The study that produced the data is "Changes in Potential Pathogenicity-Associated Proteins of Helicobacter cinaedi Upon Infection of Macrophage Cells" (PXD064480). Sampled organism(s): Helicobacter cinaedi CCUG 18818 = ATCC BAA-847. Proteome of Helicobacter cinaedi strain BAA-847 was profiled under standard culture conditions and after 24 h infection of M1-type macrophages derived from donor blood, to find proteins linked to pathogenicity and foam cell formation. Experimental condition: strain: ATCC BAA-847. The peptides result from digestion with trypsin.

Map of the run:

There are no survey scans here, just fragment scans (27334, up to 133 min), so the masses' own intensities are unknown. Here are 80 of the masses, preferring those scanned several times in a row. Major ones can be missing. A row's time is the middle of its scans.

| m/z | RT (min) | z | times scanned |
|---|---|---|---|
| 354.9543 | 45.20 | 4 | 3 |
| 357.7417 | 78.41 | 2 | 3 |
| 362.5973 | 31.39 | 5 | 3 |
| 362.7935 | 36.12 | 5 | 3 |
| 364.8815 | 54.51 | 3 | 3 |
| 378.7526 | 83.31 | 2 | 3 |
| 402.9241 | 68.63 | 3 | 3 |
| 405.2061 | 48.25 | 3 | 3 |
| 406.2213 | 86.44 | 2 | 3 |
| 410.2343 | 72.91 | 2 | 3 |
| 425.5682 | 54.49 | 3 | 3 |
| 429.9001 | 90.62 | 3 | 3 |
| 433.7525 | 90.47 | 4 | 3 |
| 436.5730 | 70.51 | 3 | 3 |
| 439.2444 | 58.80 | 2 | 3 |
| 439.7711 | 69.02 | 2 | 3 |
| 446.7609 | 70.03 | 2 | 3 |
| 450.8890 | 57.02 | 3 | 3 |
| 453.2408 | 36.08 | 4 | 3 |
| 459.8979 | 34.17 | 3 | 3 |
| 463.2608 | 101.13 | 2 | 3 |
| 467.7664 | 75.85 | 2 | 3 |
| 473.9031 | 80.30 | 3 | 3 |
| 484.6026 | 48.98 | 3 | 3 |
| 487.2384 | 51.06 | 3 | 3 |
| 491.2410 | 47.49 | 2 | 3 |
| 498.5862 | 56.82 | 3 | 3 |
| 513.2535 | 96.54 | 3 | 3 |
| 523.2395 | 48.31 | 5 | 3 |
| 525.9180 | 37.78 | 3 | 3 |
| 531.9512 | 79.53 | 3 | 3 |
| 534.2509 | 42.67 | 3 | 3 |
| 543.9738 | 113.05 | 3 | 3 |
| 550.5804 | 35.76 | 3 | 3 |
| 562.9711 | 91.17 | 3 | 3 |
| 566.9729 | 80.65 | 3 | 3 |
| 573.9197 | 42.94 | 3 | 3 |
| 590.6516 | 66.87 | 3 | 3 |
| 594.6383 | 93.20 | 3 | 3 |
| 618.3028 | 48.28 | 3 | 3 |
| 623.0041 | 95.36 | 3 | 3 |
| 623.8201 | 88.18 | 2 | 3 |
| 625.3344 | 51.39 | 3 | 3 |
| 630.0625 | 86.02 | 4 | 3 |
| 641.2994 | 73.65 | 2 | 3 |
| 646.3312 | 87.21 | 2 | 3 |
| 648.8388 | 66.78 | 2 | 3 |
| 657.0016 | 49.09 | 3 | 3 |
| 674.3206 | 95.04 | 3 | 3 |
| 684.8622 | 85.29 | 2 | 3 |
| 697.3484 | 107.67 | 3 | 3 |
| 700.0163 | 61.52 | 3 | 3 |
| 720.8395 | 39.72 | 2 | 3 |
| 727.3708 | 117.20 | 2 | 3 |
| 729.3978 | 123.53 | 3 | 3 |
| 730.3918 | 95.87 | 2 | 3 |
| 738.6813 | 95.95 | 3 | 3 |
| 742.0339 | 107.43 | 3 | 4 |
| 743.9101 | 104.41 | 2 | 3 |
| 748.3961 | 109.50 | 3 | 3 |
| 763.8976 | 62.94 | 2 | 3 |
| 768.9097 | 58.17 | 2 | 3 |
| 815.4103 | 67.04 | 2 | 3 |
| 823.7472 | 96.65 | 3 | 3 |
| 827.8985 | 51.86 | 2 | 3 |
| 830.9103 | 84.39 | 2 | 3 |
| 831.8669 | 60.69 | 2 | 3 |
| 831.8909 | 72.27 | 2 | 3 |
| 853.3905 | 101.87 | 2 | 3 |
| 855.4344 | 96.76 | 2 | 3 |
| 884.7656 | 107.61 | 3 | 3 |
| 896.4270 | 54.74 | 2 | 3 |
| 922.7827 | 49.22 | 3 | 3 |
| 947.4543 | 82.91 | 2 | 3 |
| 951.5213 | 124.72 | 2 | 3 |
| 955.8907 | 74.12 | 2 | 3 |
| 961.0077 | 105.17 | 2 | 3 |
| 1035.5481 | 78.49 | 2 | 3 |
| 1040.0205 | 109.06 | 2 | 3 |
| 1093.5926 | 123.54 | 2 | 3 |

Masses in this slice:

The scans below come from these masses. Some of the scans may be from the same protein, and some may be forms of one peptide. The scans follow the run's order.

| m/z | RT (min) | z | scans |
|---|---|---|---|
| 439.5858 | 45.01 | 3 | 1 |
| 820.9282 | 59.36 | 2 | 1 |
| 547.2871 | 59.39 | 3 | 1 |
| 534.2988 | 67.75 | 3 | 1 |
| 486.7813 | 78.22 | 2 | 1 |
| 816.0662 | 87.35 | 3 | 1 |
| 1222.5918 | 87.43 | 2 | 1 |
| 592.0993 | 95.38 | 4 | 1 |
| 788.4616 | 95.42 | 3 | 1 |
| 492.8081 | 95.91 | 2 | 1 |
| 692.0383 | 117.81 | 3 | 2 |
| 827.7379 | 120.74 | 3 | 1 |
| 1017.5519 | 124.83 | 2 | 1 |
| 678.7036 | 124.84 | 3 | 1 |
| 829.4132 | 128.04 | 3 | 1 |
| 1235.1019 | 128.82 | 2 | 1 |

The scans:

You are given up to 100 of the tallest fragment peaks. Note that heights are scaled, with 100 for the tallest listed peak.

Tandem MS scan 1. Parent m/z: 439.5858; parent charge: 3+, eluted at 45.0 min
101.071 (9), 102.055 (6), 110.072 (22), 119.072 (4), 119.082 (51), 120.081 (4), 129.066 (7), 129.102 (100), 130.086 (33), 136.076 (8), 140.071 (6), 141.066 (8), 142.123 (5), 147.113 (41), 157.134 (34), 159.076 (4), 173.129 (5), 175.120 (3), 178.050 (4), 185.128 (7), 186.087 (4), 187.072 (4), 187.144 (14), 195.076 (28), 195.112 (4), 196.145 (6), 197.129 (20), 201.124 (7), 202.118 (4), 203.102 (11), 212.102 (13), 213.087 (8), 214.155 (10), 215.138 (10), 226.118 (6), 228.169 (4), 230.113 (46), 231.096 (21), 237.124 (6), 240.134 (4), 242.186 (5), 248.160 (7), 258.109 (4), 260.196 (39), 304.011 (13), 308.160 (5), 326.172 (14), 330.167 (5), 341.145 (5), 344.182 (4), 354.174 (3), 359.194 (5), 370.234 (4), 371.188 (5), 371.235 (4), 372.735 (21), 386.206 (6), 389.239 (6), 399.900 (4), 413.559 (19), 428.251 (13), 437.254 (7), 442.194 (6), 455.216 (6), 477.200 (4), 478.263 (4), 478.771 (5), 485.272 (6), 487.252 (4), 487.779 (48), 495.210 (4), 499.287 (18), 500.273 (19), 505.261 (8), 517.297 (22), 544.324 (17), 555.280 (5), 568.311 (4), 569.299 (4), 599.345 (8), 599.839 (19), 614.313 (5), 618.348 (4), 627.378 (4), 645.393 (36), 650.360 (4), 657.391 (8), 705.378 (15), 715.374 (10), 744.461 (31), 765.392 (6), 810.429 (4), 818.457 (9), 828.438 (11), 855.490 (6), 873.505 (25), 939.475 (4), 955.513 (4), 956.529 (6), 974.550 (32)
Rank 1: TQITEVKQELK
ID confidence: confident, 99%
Lower-ranked matches: -
From: DUF1640 domain-containing protein (HCBAA847_2030, A0AAI8MP79)
Peak labels:
mz,ion
147.113,y(1)
260.196,y(2)
389.239,y(3)
517.297,y(4)
645.393,y(5)
744.461,y(6)
372.735,y(6)++
873.505,y(7)
437.254,y(7)++
974.550,y(8)
487.779,y(8)++
544.324,y(9)++
230.113,b(2)
129.102,y(1)-H2O
130.086,y(1)-NH3
242.186,y(2)-H2O
499.287,y(4)-H2O
500.273,y(4)-NH3
627.378,y(5)-H2O
855.490,y(7)-H2O
428.251,y(7)-H2O++
478.771,y(8)-H2O++
599.345,y(10)-H2O++
599.839,y(10)-NH3++
212.102,b(2)-H2O
213.087,b(2)-NH3
326.172,b(3)-NH3
555.280,b(5)-H2O
202.118,a(2)
187.144,internal IT-CO
197.129,internal IT-H2O
203.102,internal TE-CO
215.138,internal IT
228.169,internal VK
231.096,internal TE
258.109,internal QE
330.167,internal TEV
344.182,internal ITE
386.206,internal KQE
485.272,internal EVKQ
101.071,imm. Q
102.055,imm. E
Further peaks fit a co-eluting peptide: ALADKTQAHLSIEQTK [z=4] - b(2) 185.128, y(2) 248.160, y(4) 505.261, y(5) 618.348, y(6) 705.378, y(7) 818.457

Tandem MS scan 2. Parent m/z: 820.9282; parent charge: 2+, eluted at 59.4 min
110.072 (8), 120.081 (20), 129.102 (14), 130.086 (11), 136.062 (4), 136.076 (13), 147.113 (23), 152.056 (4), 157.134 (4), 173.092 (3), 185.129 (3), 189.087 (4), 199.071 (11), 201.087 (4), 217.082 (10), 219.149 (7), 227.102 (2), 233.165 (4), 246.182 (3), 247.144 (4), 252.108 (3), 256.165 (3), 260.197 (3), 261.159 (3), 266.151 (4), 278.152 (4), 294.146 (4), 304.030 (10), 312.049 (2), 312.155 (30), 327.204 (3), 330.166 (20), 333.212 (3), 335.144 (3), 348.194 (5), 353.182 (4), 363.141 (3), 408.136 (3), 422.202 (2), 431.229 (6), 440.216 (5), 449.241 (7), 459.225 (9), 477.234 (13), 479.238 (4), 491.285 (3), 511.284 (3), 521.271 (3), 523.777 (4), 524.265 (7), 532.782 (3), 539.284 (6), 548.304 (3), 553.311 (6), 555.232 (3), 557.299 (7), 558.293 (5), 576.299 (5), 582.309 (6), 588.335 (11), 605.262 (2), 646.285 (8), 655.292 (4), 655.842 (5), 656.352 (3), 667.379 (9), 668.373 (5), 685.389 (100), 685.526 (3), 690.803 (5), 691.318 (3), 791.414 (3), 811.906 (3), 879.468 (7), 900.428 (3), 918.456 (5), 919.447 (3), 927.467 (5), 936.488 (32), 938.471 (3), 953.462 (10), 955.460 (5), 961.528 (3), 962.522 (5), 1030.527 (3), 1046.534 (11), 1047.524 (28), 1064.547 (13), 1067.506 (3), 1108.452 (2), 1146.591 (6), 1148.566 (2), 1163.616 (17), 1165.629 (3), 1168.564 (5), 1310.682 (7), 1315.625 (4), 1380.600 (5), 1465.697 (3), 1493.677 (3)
Rank 1: ESLFVQGGHPPSASVK at M+1
ID confidence: confident, 99%
Lower-ranked matches: -
From: Flagellar M-ring protein (fliF, A0AAI8ML49)
Peak labels:
mz,ion
147.113,y(1)
246.182,y(2)
333.212,y(3)
491.285,y(5)
588.335,y(6)
685.389,y(7)
879.468,y(9)
936.488,y(10)
1064.547,y(11)
532.782,y(11)++
1163.616,y(12)
582.309,y(12)++
1310.682,y(13)
655.842,y(13)++
217.082,b(2)
330.166,b(3)
477.234,b(4)
576.299,b(5)
955.460,b(9)
129.102,y(1)-H2O
130.086,y(1)-NH3
667.379,y(7)-H2O
431.229,y(9)-H2O++
1046.534,y(11)-H2O
1047.524,y(11)-NH3
523.777,y(11)-H2O++
524.265,y(11)-NH3++
1146.591,y(12)-NH3
199.071,b(2)-H2O
312.155,b(3)-H2O
459.225,b(4)-H2O
558.293,b(5)-H2O
189.087,a(2)
449.241,a(4)
548.304,a(5)
927.467,a(9)
811.906,p-NH3++
219.149,internal FV-CO
233.165,internal LF-CO
247.144,internal FV
252.108,internal GGH
261.159,internal LF
348.194,internal SLF
353.182,internal PPSA
440.216,internal PPSAS
539.284,internal PPSASV
110.072,imm. H
120.081,imm. F

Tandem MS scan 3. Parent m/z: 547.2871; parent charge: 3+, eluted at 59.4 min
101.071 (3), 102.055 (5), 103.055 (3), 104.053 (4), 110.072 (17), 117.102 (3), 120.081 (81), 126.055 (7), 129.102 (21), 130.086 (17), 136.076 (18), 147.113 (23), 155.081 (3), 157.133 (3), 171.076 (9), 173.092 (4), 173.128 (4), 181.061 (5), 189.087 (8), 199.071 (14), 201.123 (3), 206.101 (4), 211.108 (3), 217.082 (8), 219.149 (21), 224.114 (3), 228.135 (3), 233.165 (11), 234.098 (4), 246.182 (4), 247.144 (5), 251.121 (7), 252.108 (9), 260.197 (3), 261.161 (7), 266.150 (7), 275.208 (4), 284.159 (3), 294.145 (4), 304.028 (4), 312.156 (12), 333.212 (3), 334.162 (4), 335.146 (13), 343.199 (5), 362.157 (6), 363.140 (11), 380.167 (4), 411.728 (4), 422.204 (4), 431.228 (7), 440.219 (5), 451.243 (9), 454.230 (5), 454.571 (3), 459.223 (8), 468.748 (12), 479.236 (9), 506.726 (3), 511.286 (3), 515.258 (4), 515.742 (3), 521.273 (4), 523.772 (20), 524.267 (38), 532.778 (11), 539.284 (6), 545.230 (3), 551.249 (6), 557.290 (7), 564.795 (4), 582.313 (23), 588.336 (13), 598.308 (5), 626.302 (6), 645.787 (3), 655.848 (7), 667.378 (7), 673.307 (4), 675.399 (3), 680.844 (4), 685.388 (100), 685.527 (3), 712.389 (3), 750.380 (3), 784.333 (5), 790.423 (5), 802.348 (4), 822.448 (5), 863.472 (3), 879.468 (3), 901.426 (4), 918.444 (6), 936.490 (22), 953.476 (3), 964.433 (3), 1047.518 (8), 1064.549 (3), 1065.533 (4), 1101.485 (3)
Rank 1: ESLFVQGGHPPSASVK
ID confidence: confident, 99%
Lower-ranked matches: -
From: Flagellar M-ring protein (fliF, A0AAI8ML49)
Peak labels:
mz,ion
147.113,y(1)
246.182,y(2)
333.212,y(3)
588.336,y(6)
685.388,y(7)
343.199,y(7)++
822.448,y(8)
411.728,y(8)++
879.468,y(9)
936.490,y(10)
468.748,y(10)++
1064.549,y(11)
532.778,y(11)++
582.313,y(12)++
655.848,y(13)++
712.389,y(14)++
217.082,b(2)
129.102,y(1)-H2O
130.086,y(1)-NH3
667.378,y(7)-H2O
431.228,y(9)-H2O++
1047.518,y(11)-NH3
523.772,y(11)-H2O++
524.267,y(11)-NH3++
199.071,b(2)-H2O
312.156,b(3)-H2O
459.223,b(4)-H2O
102.055,a(1)
189.087,a(2)
173.128,internal SL-CO
201.123,internal SL
219.149,internal FV-CO
228.135,internal VQ
233.165,internal LF-CO
247.144,internal FV
252.108,internal GGH
261.161,internal LF
380.167,internal QGGH
539.284,internal PPSASV
101.071,imm. Q
110.072,imm. H
120.081,imm. F

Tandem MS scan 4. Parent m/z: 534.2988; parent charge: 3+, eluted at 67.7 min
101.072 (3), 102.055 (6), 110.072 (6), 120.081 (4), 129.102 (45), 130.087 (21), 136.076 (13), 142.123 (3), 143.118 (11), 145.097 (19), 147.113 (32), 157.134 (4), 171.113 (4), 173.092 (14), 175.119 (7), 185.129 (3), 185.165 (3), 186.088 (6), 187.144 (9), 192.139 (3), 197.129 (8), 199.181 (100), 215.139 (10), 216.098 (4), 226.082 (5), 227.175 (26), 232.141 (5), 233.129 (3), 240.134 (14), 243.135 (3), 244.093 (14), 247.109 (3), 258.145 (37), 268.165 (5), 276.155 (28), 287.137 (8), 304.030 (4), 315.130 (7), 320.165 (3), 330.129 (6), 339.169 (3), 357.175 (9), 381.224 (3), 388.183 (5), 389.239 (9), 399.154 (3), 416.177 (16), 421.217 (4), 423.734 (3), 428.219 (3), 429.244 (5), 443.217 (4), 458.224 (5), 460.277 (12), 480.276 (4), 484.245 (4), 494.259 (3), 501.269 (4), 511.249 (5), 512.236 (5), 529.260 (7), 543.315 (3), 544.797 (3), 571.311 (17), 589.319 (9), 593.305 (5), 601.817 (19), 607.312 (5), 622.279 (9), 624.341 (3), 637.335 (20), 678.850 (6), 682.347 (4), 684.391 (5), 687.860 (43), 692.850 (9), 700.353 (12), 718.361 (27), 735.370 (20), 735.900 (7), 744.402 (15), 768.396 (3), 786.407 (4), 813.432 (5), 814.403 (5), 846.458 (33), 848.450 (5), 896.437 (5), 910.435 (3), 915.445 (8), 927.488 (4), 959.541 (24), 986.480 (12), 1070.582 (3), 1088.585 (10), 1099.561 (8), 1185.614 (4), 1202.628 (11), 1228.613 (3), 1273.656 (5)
Rank 1: ILTANELKEEAIEK
ID confidence: confident, 99%
Lower-ranked matches: -
From: DUF1640 domain-containing protein (HCBAA847_2030, A0AAI8MP79)
Peak labels:
mz,ion
147.113,y(1)
276.155,y(2)
389.239,y(3)
460.277,y(4)
589.319,y(5)
718.361,y(6)
846.458,y(7)
423.734,y(7)++
959.541,y(8)
480.276,y(8)++
1088.585,y(9)
544.797,y(9)++
1202.628,y(10)
601.817,y(10)++
1273.656,y(11)
637.335,y(11)++
687.860,y(12)++
744.402,y(13)++
227.175,b(2)
571.311,b(10)++
129.102,y(1)-H2O
130.087,y(1)-NH3
258.145,y(2)-H2O
700.353,y(6)-H2O
1070.582,y(9)-H2O
593.305,y(10)-NH3++
678.850,y(12)-H2O++
624.341,b(6)-H2O
199.181,a(2)
145.097,internal TA-CO
157.134,internal AI-CO
173.092,internal TA
185.129,internal AI
186.088,internal AN
187.144,internal LT-CO
197.129,internal LT-H2O
215.139,internal LT
216.098,internal NE-CO
226.082,internal NE-H2O
243.135,internal EL
244.093,internal NE
287.137,internal TAN
315.130,internal ANE
330.129,internal EEA
339.169,internal NEL-H2O
357.175,internal NEL
416.177,internal TANE
443.217,internal EEAI
458.224,internal KEEA
102.055,imm. E

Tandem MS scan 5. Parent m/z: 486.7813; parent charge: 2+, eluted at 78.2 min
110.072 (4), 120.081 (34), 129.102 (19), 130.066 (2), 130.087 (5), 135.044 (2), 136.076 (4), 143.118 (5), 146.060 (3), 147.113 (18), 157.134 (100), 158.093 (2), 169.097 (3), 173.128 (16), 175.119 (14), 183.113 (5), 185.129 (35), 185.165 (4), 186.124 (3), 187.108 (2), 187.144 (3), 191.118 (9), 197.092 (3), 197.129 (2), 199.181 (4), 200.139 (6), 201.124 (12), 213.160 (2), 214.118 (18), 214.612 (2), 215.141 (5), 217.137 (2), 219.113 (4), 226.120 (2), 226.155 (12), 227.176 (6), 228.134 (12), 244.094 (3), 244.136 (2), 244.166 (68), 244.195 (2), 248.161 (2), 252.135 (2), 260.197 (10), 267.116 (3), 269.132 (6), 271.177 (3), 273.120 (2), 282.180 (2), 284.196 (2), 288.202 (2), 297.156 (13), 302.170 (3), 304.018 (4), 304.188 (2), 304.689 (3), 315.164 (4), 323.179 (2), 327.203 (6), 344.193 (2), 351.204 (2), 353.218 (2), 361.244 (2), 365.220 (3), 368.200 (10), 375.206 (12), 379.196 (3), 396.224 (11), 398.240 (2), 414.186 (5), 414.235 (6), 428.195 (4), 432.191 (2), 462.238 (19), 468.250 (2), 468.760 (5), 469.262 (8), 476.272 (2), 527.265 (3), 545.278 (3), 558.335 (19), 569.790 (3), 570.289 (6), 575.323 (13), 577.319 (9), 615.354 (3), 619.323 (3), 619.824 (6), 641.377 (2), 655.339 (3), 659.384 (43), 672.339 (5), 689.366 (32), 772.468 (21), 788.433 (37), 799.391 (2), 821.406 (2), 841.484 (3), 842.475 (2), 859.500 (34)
Rank 1: AIVNISMPK
ID confidence: confident, 99%
Lower-ranked matches: -
From: Flagellar M-ring protein (fliF, A0AAI8ML49)
Peak labels:
mz,ion
147.113,y(1)
244.166,y(2)
375.206,y(3)
462.238,y(4)
575.323,y(5)
689.366,y(6)
788.433,y(7)
185.129,b(2)
284.196,b(3)
398.240,b(4)
129.102,y(1)-H2O
130.087,y(1)-NH3
226.155,y(2)-H2O
672.339,y(6)-NH3
157.134,a(2)
297.156,internal NIS-H2O
315.164,internal NIS
327.203,internal IVN
414.235,internal VNIS

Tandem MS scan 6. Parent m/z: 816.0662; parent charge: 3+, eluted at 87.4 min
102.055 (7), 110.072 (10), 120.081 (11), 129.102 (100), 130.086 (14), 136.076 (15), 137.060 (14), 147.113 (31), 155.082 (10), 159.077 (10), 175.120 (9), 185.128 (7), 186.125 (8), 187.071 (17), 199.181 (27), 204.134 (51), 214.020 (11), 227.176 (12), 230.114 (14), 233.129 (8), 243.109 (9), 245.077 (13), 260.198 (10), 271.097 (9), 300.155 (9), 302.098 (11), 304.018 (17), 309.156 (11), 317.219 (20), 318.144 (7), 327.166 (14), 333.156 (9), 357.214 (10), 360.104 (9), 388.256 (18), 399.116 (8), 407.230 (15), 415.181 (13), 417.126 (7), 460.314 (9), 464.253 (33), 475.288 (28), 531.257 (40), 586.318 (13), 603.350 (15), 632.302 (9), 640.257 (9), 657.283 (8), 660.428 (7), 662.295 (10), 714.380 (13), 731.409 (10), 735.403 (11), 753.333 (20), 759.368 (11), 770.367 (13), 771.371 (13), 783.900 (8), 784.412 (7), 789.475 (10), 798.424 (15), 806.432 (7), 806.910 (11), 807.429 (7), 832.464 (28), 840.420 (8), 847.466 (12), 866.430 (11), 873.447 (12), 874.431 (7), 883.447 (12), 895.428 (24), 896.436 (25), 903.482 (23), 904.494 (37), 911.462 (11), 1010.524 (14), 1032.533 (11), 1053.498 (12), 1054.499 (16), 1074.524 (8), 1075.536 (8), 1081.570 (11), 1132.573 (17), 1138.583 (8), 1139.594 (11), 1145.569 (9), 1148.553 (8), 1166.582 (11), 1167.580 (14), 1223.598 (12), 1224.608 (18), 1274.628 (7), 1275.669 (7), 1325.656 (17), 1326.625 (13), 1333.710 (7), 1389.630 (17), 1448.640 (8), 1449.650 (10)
Rank 1: IINQDGELLGEDDEATQQSALGK at M+2
ID confidence: confident, 99%
Lower-ranked matches: -
From: Flagellar M-ring protein (fliF, A0AAI8ML49)
Peak labels:
mz,ion
147.113,y(1)
204.134,y(2)
317.219,y(3)
388.256,y(4)
475.288,y(5)
603.350,y(6)
731.409,y(7)
903.482,y(9)
1032.533,y(10)
1448.640,y(14)
227.176,b(2)
770.367,b(7)
883.447,b(8)
129.102,y(1)-H2O
130.086,y(1)-NH3
186.125,y(2)-H2O
586.318,y(6)-NH3
714.380,y(7)-NH3
753.333,b(7)-NH3
866.430,b(8)-NH3
199.181,a(2)
300.155,internal GEL
302.098,internal DGE
360.104,internal EDD
415.181,internal DGEL
417.126,internal GEDD
102.055,imm. E
771.371,b(7) iso1
904.494,y(9) iso1
1449.650,y(14) iso1

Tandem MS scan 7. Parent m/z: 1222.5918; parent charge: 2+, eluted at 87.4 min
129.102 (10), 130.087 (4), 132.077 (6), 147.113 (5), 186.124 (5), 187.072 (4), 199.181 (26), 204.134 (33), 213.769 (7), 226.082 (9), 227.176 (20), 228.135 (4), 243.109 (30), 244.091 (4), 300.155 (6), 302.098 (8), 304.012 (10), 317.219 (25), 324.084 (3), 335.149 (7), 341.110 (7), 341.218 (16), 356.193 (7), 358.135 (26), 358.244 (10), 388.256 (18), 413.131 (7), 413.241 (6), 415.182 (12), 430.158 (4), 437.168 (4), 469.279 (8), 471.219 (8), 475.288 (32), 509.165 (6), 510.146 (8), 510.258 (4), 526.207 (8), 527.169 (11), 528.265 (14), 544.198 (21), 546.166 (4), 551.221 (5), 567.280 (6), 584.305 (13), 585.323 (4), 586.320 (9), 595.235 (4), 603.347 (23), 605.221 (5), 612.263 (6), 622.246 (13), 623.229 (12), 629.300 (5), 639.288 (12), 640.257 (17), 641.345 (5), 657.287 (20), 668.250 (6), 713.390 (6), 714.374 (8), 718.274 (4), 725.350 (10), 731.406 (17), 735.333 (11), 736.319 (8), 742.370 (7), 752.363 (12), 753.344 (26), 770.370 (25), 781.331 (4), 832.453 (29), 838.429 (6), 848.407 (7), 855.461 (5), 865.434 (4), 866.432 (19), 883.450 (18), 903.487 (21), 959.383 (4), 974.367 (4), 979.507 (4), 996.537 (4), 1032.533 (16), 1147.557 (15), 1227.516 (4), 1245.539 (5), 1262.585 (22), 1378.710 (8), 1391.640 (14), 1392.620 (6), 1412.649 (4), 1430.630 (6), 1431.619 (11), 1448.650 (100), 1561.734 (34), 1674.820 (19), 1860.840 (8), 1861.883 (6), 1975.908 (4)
Rank 1: IINQDGELLGEDDEATQQSALGK
ID confidence: confident, 99%
Lower-ranked matches: -
From: Flagellar M-ring protein (fliF, A0AAI8ML49)
Peak labels:
mz,ion
147.113,y(1)
204.134,y(2)
317.219,y(3)
388.256,y(4)
475.288,y(5)
603.347,y(6)
731.406,y(7)
832.453,y(8)
903.487,y(9)
1032.533,y(10)
1147.557,y(11)
1262.585,y(12)
1391.640,y(13)
1448.650,y(14)
1561.734,y(15)
1674.820,y(16)
1975.908,y(19)
227.176,b(2)
341.218,b(3)
469.279,b(4)
584.305,b(5)
770.370,b(7)
883.450,b(8)
996.537,b(9)
1412.649,b(13)
129.102,y(1)-H2O
130.087,y(1)-NH3
186.124,y(2)-H2O
586.320,y(6)-NH3
713.390,y(7)-H2O
714.374,y(7)-NH3
1430.630,y(14)-H2O
1431.619,y(14)-NH3
567.280,b(5)-NH3
752.363,b(7)-H2O
753.344,b(7)-NH3
865.434,b(8)-H2O
866.432,b(8)-NH3
979.507,b(9)-NH3
199.181,a(2)
742.370,a(7)
855.461,a(8)
187.072,internal GE
228.135,internal IN
243.109,internal NQ
244.091,internal QD
300.155,internal GEL
302.098,internal DGE
356.193,internal INQ
358.135,internal NQD
413.241,internal GELL
415.182,internal DGEL
430.158,internal QDGE
471.219,internal INQD

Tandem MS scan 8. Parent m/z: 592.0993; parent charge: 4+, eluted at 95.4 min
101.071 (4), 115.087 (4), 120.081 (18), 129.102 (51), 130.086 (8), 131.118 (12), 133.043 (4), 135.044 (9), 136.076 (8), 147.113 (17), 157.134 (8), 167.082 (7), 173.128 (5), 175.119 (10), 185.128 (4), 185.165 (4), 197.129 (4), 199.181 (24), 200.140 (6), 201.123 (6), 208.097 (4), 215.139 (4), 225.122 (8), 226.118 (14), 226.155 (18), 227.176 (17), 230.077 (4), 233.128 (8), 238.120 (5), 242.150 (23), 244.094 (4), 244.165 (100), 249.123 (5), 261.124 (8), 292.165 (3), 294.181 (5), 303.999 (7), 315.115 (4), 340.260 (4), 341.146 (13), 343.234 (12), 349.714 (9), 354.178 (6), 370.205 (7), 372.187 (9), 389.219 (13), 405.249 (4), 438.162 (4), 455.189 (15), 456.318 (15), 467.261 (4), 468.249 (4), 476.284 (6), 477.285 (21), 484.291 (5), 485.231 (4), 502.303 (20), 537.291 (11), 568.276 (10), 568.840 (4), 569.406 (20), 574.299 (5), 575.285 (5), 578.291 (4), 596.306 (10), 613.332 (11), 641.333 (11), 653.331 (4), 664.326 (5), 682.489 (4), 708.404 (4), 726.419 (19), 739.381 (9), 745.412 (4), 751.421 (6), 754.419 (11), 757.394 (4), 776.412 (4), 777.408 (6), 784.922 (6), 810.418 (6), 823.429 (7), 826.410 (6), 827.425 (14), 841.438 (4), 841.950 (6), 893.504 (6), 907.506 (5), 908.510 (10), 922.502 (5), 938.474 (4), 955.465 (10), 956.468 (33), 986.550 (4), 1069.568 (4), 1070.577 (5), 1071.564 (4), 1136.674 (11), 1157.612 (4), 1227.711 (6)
Rank 1: LQQDKIPYKIPQDNIILVPK at M+2
ID confidence: confident, 99%
Lower-ranked matches: -
From: Flagellar M-ring protein (fliF, A0AAI8ML49)
Peak labels:
mz,ion
147.113,y(1)
244.165,y(2)
343.234,y(3)
456.318,y(4)
569.406,y(5)
682.489,y(6)
1136.674,y(10)
568.840,y(10)++
242.150,b(2)
370.205,b(3)
485.231,b(4)
613.332,b(5)
726.419,b(6)
986.550,b(8)
1227.711,b(10)
841.438,b(14)++
129.102,y(1)-H2O
130.086,y(1)-NH3
226.155,y(2)-H2O
225.122,b(2)-NH3
596.306,b(5)-NH3
708.404,b(6)-H2O
340.260,internal IIL
341.146,internal PQD
372.187,internal QDK
389.219,internal PYK
405.249,internal YKI
455.189,internal PQDN
502.303,internal KIPY
568.276,internal PQDNI
101.071,imm. Q
136.076,imm. Y

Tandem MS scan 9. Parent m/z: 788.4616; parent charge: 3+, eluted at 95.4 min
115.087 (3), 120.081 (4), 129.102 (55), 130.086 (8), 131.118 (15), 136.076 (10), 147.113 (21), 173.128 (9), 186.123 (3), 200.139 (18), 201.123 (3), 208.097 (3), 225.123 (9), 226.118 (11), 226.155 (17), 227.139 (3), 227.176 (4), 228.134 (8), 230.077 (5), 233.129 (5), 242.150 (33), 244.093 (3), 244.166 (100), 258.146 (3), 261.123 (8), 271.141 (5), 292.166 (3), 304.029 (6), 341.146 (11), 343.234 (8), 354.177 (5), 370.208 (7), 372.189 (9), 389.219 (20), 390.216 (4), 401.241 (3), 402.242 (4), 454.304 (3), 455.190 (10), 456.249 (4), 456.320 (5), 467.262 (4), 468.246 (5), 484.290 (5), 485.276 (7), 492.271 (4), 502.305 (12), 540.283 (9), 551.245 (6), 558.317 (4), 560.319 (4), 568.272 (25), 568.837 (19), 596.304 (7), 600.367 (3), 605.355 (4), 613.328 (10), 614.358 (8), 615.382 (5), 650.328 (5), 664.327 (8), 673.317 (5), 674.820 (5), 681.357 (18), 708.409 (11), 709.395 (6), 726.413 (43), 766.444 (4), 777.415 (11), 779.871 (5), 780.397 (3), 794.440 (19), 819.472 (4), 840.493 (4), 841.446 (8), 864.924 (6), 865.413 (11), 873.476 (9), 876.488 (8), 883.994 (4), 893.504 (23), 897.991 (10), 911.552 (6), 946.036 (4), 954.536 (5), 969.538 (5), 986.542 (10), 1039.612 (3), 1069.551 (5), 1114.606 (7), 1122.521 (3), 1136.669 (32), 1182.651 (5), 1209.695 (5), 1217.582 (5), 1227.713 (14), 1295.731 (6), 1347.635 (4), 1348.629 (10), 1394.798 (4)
Rank 1: LQQDKIPYKIPQDNIILVPK
ID confidence: confident, 99%
Lower-ranked matches: -
From: Flagellar M-ring protein (fliF, A0AAI8ML49)
Peak labels:
mz,ion
147.113,y(1)
244.166,y(2)
343.234,y(3)
456.320,y(4)
911.552,y(8)
1039.612,y(9)
1136.669,y(10)
568.837,y(10)++
242.150,b(2)
370.208,b(3)
613.328,b(5)
726.413,b(6)
986.542,b(8)
1227.713,b(10)
614.358,b(10)++
841.446,b(14)++
897.991,b(15)++
954.536,b(16)++
129.102,y(1)-H2O
130.086,y(1)-NH3
226.155,y(2)-H2O
227.139,y(2)-NH3
560.319,y(10)-NH3++
225.123,b(2)-NH3
596.304,b(5)-NH3
708.409,b(6)-H2O
709.395,b(6)-NH3
1209.695,b(10)-H2O
605.355,b(10)-H2O++
200.139,internal NI-CO
226.118,internal PQ
227.176,internal II
228.134,internal NI
230.077,internal DN
233.129,internal PY-CO
244.093,internal QD
261.123,internal PY
292.166,internal YK
341.146,internal PQD
372.189,internal QDK
389.219,internal PYK
454.304,internal NIIL
455.190,internal PQDN
456.249,internal DNII
502.305,internal KIPY
568.272,internal PQDNI
681.357,internal PQDNII
136.076,imm. Y

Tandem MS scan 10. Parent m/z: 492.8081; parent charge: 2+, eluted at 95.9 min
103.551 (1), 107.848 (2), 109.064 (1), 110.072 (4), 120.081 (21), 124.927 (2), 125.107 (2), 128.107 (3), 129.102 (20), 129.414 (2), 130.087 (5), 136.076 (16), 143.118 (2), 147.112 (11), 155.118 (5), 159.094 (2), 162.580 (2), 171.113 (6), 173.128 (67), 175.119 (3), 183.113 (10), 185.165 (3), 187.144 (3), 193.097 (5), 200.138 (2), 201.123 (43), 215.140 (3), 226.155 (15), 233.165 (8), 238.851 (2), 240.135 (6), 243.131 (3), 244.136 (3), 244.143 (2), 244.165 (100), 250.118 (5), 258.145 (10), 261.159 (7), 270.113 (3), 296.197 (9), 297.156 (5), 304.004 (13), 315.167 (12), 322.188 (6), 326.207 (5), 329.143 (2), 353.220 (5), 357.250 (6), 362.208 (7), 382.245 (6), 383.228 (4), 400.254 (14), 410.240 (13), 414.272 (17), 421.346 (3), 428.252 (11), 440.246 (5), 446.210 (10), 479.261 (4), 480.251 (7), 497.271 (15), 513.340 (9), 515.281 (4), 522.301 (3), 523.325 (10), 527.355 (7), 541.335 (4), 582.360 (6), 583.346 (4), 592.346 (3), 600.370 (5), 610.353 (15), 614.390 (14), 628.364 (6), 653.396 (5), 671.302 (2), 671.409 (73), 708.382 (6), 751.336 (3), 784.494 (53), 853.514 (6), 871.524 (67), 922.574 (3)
Rank 1: ISLGSLGLPK
ID confidence: confident, 99%
Lower-ranked matches: -
From: Flagellar M-ring protein (fliF, A0AAI8ML49)
Peak labels:
mz,ion
147.112,y(1)
244.165,y(2)
357.250,y(3)
414.272,y(4)
527.355,y(5)
614.390,y(6)
671.409,y(7)
784.494,y(8)
871.524,y(9)
201.123,b(2)
628.364,b(7)
129.102,y(1)-H2O
130.087,y(1)-NH3
226.155,y(2)-H2O
653.396,y(7)-H2O
853.514,y(9)-H2O
183.113,b(2)-H2O
296.197,b(3)-H2O
353.220,b(4)-H2O
440.246,b(5)-H2O
610.353,b(7)-H2O
173.128,a(2)
600.370,a(7)
143.118,internal LG-CO
171.113,internal LG
240.135,internal SLG-H2O
258.145,internal SLG
315.167,internal GSLG

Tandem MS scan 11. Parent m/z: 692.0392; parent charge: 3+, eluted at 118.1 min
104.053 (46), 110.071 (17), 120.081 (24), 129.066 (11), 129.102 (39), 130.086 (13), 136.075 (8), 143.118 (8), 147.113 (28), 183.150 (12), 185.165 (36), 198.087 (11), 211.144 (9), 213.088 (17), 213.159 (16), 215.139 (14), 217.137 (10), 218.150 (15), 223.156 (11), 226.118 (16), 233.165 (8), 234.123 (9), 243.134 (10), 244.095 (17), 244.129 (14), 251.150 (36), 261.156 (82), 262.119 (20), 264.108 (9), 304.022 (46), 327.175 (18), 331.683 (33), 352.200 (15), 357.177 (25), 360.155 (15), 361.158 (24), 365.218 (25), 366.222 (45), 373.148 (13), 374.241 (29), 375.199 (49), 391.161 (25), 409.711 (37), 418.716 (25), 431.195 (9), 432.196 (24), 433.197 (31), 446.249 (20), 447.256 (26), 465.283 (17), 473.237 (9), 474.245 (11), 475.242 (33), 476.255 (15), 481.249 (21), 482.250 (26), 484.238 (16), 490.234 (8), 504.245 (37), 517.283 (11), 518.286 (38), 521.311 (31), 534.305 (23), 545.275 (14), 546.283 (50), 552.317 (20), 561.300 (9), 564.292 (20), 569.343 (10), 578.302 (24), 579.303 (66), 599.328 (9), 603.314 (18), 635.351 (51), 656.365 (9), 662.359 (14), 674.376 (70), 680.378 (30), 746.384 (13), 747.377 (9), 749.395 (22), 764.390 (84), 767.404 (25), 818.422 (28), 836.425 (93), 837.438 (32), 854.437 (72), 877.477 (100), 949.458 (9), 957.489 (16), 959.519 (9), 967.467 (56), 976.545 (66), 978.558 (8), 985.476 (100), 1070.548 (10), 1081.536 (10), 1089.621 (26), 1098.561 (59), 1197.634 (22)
Rank 1: HLTLSQSSMLVIENFINK
ID confidence: confident, 99%
Lower-ranked matches: -
From: DUF1640 domain-containing protein (HCBAA847_2030, A0AAI8MP79)
Peak labels:
mz,ion
147.113,y(1)
261.156,y(2)
374.241,y(3)
521.311,y(4)
635.351,y(5)
764.390,y(6)
877.477,y(7)
976.545,y(8)
1089.621,y(9)
251.150,b(2)
352.200,b(3)
465.283,b(4)
552.317,b(5)
680.378,b(6)
767.404,b(7)
854.437,b(8)
985.476,b(9)
1098.561,b(10)
1197.634,b(11)
129.102,y(1)-H2O
130.086,y(1)-NH3
244.129,y(2)-NH3
746.384,y(6)-H2O
959.519,y(8)-NH3
534.305,b(5)-H2O
662.359,b(6)-H2O
331.683,b(6)-H2O++
749.395,b(7)-H2O
375.199,b(7)-H2O++
836.425,b(8)-H2O
418.716,b(8)-H2O++
967.467,b(9)-H2O
484.238,b(9)-H2O++
1081.536,b(10)-NH3
223.156,a(2)
185.165,internal LV-CO
213.159,internal LV
215.139,internal LT
234.123,internal NF-CO
243.134,internal IE
244.095,internal EN
262.119,internal NF
357.177,internal IEN
373.148,internal ENF-H2O
391.161,internal ENF
504.245,internal IENF
104.053,imm. M
110.071,imm. H
120.081,imm. F

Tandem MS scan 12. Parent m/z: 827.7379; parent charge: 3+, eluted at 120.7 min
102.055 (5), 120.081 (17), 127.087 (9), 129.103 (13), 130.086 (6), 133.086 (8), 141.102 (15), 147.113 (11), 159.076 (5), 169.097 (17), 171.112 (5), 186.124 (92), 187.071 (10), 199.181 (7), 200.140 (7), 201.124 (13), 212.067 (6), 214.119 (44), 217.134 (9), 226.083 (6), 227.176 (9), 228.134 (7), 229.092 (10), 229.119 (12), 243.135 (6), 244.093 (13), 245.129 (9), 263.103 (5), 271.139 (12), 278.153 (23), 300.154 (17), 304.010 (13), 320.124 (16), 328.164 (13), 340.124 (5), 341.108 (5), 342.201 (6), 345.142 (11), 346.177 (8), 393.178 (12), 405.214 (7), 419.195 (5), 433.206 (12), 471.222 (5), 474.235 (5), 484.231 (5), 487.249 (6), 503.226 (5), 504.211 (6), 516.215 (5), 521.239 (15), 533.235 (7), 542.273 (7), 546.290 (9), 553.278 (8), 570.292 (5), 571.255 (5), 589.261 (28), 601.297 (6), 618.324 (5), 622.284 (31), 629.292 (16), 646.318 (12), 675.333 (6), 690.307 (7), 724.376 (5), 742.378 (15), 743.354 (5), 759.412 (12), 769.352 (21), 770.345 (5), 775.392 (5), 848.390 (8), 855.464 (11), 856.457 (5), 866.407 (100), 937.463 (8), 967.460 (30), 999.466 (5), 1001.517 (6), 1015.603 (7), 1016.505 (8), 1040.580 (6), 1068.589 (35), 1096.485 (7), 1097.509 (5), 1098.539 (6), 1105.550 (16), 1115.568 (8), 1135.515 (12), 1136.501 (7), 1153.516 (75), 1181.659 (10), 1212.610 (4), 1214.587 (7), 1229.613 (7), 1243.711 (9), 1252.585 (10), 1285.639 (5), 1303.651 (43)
Rank 1: NVGFDILLENNVGETPFTQDMK
ID confidence: confident, 99%
Lower-ranked matches: -
From: Flagellar M-ring protein (fliF, A0AAI8ML49)
Peak labels:
mz,ion
147.113,y(1)
278.153,y(2)
393.178,y(3)
521.239,y(4)
622.284,y(5)
769.352,y(6)
866.407,y(7)
967.460,y(8)
484.231,y(8)++
1096.485,y(9)
1153.516,y(10)
1252.585,y(11)
214.119,b(2)
271.139,b(3)
533.235,b(5)
646.318,b(6)
1115.568,b(10)
1229.613,b(11)
129.103,y(1)-H2O
130.086,y(1)-NH3
503.226,y(4)-H2O
504.211,y(4)-NH3
848.390,y(7)-H2O
1135.515,y(10)-H2O
1136.501,y(10)-NH3
1097.509,y(19)-NH3++
629.292,b(6)-NH3
742.378,b(7)-NH3
855.464,b(8)-NH3
1098.539,b(10)-NH3
186.124,a(2)
618.324,a(6)
159.076,internal GE-CO
187.071,internal GE
199.181,internal IL-CO
201.124,internal DI-CO
217.134,internal PF-CO
226.083,internal EN-H2O
227.176,internal IL
229.092,internal NN
229.119,internal DI
243.135,internal LE
244.093,internal EN
245.129,internal PF
263.103,internal FD
320.124,internal GFD
328.164,internal TPF-H2O
342.201,internal DIL
345.142,internal TQD
346.177,internal TPF
433.206,internal GFDI
471.222,internal LENN
474.235,internal PFTQ
589.261,internal PFTQD
102.055,imm. E
120.081,imm. F

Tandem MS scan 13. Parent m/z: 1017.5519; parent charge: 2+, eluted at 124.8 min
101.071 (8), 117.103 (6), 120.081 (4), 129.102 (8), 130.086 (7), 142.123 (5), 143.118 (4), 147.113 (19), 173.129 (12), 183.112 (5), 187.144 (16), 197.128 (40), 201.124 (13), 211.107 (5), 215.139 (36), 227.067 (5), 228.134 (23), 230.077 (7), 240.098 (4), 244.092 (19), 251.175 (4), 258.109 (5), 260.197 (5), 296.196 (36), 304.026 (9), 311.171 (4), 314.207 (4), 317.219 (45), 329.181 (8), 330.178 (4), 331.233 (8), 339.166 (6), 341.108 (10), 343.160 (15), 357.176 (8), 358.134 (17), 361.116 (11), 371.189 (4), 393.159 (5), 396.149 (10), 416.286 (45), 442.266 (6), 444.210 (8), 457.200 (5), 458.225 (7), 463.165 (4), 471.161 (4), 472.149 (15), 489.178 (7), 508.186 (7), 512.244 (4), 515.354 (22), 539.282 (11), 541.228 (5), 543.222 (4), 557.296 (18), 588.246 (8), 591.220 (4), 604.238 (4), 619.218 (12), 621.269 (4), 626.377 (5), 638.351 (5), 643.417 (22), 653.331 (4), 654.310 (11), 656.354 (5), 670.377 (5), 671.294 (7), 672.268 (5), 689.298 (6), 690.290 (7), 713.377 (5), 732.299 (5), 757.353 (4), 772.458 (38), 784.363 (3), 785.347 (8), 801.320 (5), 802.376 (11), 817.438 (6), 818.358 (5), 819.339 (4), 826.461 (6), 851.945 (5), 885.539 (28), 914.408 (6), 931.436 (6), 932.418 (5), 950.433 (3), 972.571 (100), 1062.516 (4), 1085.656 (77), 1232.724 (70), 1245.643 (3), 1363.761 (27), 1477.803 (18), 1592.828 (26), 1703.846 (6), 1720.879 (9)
Rank 1: ITVQDNMFLSIEQVVGIK
ID confidence: confident, 99%
Lower-ranked matches: -
From: Flagellar M-ring protein (fliF, A0AAI8ML49)
Peak labels:
mz,ion
147.113,y(1)
260.197,y(2)
317.219,y(3)
416.286,y(4)
515.354,y(5)
643.417,y(6)
772.458,y(7)
885.539,y(8)
972.571,y(9)
1085.656,y(10)
1232.724,y(11)
1363.761,y(12)
1477.803,y(13)
1592.828,y(14)
1720.879,y(15)
215.139,b(2)
314.207,b(3)
442.266,b(4)
557.296,b(5)
802.376,b(7)
129.102,y(1)-H2O
130.086,y(1)-NH3
851.945,y(15)-H2O++
197.128,b(2)-H2O
296.196,b(3)-H2O
539.282,b(5)-H2O
653.331,b(6)-H2O
654.310,b(6)-NH3
784.363,b(7)-H2O
785.347,b(7)-NH3
931.436,b(8)-H2O
932.418,b(8)-NH3
187.144,a(2)
173.129,internal TV-CO
183.112,internal TV-H2O
201.124,internal TV
228.134,internal VQ
230.077,internal DN
240.098,internal EQ-H2O
244.092,internal QD
258.109,internal EQ
311.171,internal TVQ-H2O
329.181,internal TVQ
339.166,internal EQV-H2O
343.160,internal VQD
357.176,internal EQV
358.134,internal QDN
361.116,internal DNM
393.159,internal NMF
444.210,internal TVQD
457.200,internal VQDN
458.225,internal SIEQ
489.178,internal QDNM
508.186,internal DNMF
101.071,imm. Q
120.081,imm. F

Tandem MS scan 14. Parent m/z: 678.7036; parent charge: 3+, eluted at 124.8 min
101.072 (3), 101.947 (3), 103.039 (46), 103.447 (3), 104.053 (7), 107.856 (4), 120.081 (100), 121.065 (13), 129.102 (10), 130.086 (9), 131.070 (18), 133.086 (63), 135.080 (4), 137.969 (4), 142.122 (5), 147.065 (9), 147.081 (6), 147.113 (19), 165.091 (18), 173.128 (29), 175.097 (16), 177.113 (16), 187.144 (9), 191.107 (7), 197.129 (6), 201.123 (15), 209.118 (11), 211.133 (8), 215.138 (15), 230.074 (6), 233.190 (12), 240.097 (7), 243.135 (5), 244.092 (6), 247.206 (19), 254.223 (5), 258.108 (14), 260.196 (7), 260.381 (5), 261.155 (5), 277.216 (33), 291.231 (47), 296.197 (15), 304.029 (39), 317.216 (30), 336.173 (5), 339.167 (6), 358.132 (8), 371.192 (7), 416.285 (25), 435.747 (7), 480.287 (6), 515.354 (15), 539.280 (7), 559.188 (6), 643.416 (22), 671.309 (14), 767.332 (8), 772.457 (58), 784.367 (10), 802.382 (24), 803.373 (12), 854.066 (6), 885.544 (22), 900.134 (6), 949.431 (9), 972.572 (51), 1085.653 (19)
The same neutral mass as scan 13, in a different charge state and at about the same time. Recurring here: scan 13's y(3), y(4), y(5), y(6), y(7), y(8), y(9) and y(10).
Rank 1: ITVQDNMFLSIEQVVGIK
ID confidence: confident, 99%
Lower-ranked matches: -
From: Flagellar M-ring protein (fliF, A0AAI8ML49)
Peak labels:
mz,ion
147.113,y(1)
260.196,y(2)
317.216,y(3)
416.285,y(4)
515.354,y(5)
643.416,y(6)
772.457,y(7)
885.544,y(8)
972.572,y(9)
1085.653,y(10)
215.138,b(2)
802.382,b(7)
949.431,b(8)
129.102,y(1)-H2O
130.086,y(1)-NH3
197.129,b(2)-H2O
296.197,b(3)-H2O
539.280,b(5)-H2O
784.367,b(7)-H2O
187.144,a(2)
173.128,internal TV-CO
201.123,internal TV
240.097,internal EQ-H2O
243.135,internal IE
244.092,internal QD
258.108,internal EQ
358.132,internal QDN
371.192,internal IEQ
101.072,imm. Q
104.053,imm. M
120.081,imm. F

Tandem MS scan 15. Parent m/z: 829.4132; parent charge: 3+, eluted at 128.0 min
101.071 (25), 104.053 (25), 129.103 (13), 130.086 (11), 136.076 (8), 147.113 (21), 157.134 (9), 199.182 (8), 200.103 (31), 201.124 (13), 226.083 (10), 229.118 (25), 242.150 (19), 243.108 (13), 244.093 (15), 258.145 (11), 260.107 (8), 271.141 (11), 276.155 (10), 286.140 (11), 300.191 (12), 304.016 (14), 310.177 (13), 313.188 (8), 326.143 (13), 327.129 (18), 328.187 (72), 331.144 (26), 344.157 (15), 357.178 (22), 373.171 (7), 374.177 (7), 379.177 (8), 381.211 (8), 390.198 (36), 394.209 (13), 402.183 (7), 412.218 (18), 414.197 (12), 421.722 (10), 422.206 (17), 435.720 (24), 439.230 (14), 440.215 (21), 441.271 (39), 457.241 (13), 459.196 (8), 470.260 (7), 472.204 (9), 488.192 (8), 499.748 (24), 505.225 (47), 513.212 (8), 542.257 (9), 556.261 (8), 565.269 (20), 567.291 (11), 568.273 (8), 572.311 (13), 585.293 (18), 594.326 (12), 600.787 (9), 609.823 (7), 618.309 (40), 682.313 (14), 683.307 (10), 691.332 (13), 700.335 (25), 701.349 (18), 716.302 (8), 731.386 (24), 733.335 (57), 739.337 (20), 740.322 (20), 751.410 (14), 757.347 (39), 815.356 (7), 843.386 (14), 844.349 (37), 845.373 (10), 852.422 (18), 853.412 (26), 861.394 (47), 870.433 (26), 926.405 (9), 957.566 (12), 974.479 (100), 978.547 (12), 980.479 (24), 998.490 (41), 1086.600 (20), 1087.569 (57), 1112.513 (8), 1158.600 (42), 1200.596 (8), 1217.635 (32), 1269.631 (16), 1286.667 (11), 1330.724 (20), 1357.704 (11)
Rank 1: QNTIQDGIQMAQAILQDIDNEK
ID confidence: confident, 99%
Lower-ranked matches: -
From: DUF1640 domain-containing protein (HCBAA847_2030, A0AAI8MP79)
Peak labels:
mz,ion
147.113,y(1)
276.155,y(2)
390.198,y(3)
505.225,y(4)
618.309,y(5)
733.335,y(6)
861.394,y(7)
974.479,y(8)
1087.569,y(9)
1158.600,y(10)
1286.667,y(11)
1357.704,y(12)
243.108,b(2)
344.157,b(3)
457.241,b(4)
757.347,b(7)
870.433,b(8)
998.490,b(9)
129.103,y(1)-H2O
130.086,y(1)-NH3
258.145,y(2)-H2O
373.171,y(3)-NH3
843.386,y(7)-H2O
1269.631,y(11)-NH3
226.083,b(2)-NH3
326.143,b(3)-H2O
327.129,b(3)-NH3
439.230,b(4)-H2O
440.215,b(4)-NH3
567.291,b(5)-H2O
568.273,b(5)-NH3
682.313,b(6)-H2O
739.337,b(7)-H2O
740.322,b(7)-NH3
852.422,b(8)-H2O
853.412,b(8)-NH3
980.479,b(9)-H2O
1112.513,b(10)-NH3
101.071,a(1)
200.103,internal AQ
201.124,internal DI-CO
229.118,internal DI
242.150,internal IQ
244.093,internal QD
260.107,internal QM
271.141,internal AQA
286.140,internal DGI
313.188,internal QAI
331.144,internal QMA
357.178,internal IQD
402.183,internal MAQA
414.197,internal IQDG
470.260,internal ILQD
472.204,internal QDID
104.053,imm. M

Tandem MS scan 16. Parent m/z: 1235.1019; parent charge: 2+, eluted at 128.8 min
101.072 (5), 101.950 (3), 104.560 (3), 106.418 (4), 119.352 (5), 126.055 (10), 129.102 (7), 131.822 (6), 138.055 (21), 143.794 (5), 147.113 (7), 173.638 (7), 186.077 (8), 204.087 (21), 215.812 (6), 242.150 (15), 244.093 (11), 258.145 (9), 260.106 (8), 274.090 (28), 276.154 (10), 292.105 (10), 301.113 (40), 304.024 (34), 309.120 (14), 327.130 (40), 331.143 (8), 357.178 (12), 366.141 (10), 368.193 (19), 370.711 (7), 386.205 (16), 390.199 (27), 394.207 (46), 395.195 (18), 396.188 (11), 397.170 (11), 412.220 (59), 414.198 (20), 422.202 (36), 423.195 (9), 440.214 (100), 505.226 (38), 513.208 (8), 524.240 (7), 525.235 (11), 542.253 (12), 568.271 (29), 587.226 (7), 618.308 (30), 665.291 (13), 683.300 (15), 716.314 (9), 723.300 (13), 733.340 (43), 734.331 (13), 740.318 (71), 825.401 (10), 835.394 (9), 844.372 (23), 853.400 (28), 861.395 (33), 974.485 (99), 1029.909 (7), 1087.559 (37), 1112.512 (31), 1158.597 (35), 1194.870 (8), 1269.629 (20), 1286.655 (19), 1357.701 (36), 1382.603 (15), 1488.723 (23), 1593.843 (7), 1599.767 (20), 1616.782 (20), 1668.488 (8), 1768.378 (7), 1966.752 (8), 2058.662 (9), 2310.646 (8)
Against scan 15, this peptide measures about 17.03 Da lighter. Recurring here: that scan's y(5), y(6), y(7), y(8), y(9), y(10), y(11) and y(12). Shifted by that mass: that scan's b(3) to 327.130, b(4) to 440.214, b(7) to 740.318, b(8) to 853.400.
Rank 1: [Gln->pyro-Glu]-QNTIQDGIQMAQAILQDIDNEK
ID confidence: confident, 99%
Lower-ranked matches: -
From: DUF1640 domain-containing protein (HCBAA847_2030, A0AAI8MP79)
Peak labels:
mz,ion
147.113,y(1)
276.154,y(2)
390.199,y(3)
505.226,y(4)
618.308,y(5)
733.340,y(6)
861.395,y(7)
974.485,y(8)
1087.559,y(9)
1158.597,y(10)
1286.655,y(11)
1357.701,y(12)
1488.723,y(13)
1616.782,y(14)
327.130,b(3)
440.214,b(4)
568.271,b(5)
683.300,b(6)
740.318,b(7)
853.400,b(8)
1112.512,b(10)
129.102,y(1)-H2O
258.145,y(2)-H2O
716.314,y(6)-NH3
844.372,y(7)-NH3
1269.629,y(11)-NH3
1599.767,y(14)-NH3
309.120,b(3)-H2O
422.202,b(4)-H2O
423.195,b(4)-NH3
665.291,b(6)-H2O
723.300,b(7)-NH3
835.394,b(8)-H2O
412.220,a(4)
242.150,internal IQ
244.093,internal QD
260.106,internal QM
301.113,internal QDG
331.143,internal QMA
357.178,internal IQD
414.198,internal IQDG
101.072,imm. Q

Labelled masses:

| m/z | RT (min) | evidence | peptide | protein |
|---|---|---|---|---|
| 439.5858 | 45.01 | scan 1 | TQITEVKQELK | DUF1640 domain-containing protein (A0AAI8MP79) |
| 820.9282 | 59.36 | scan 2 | ESLFVQGGHPPSASVK at M+1 | fliF |
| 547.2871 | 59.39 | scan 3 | ESLFVQGGHPPSASVK | fliF |
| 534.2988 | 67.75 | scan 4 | ILTANELKEEAIEK | DUF1640 domain-containing protein (A0AAI8MP79) |
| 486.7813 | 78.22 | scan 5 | AIVNISMPK | fliF |
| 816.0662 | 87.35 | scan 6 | IINQDGELLGEDDEATQQSALGK at M+2 | fliF |
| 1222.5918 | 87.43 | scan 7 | IINQDGELLGEDDEATQQSALGK | fliF |
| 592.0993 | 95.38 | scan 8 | LQQDKIPYKIPQDNIILVPK at M+2 | fliF |
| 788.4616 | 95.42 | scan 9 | LQQDKIPYKIPQDNIILVPK | fliF |
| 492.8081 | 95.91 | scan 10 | ISLGSLGLPK | fliF |
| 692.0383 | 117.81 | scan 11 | HLTLSQSSMLVIENFINK | DUF1640 domain-containing protein (A0AAI8MP79) |
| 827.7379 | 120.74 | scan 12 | NVGFDILLENNVGETPFTQDMK | fliF |
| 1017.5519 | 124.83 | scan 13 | ITVQDNMFLSIEQVVGIK | fliF |
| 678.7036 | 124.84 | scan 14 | ITVQDNMFLSIEQVVGIK | fliF |
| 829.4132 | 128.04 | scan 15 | QNTIQDGIQMAQAILQDIDNEK | DUF1640 domain-containing protein (A0AAI8MP79) |
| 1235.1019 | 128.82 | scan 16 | [Gln->pyro-Glu]-QNTIQDGIQMAQAILQDIDNEK | DUF1640 domain-containing protein (A0AAI8MP79) |

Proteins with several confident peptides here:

- Scans 1, 4, 11, 15 and 16: 4 peptides of DUF1640 domain-containing protein (HCBAA847_2030, A0AAI8MP79). These scans cover residues 3-20, 31-66 and 90-100 of its 149 residues.
- Scans 2, 3, 5, 6, 7, 8, 9, 10, 12, 13 and 14: 7 peptides of Flagellar M-ring protein (fliF, A0AAI8ML49). These scans cover residues 72-91, 99-108, 112-133, 155-197 and 214-236 of its 569 residues.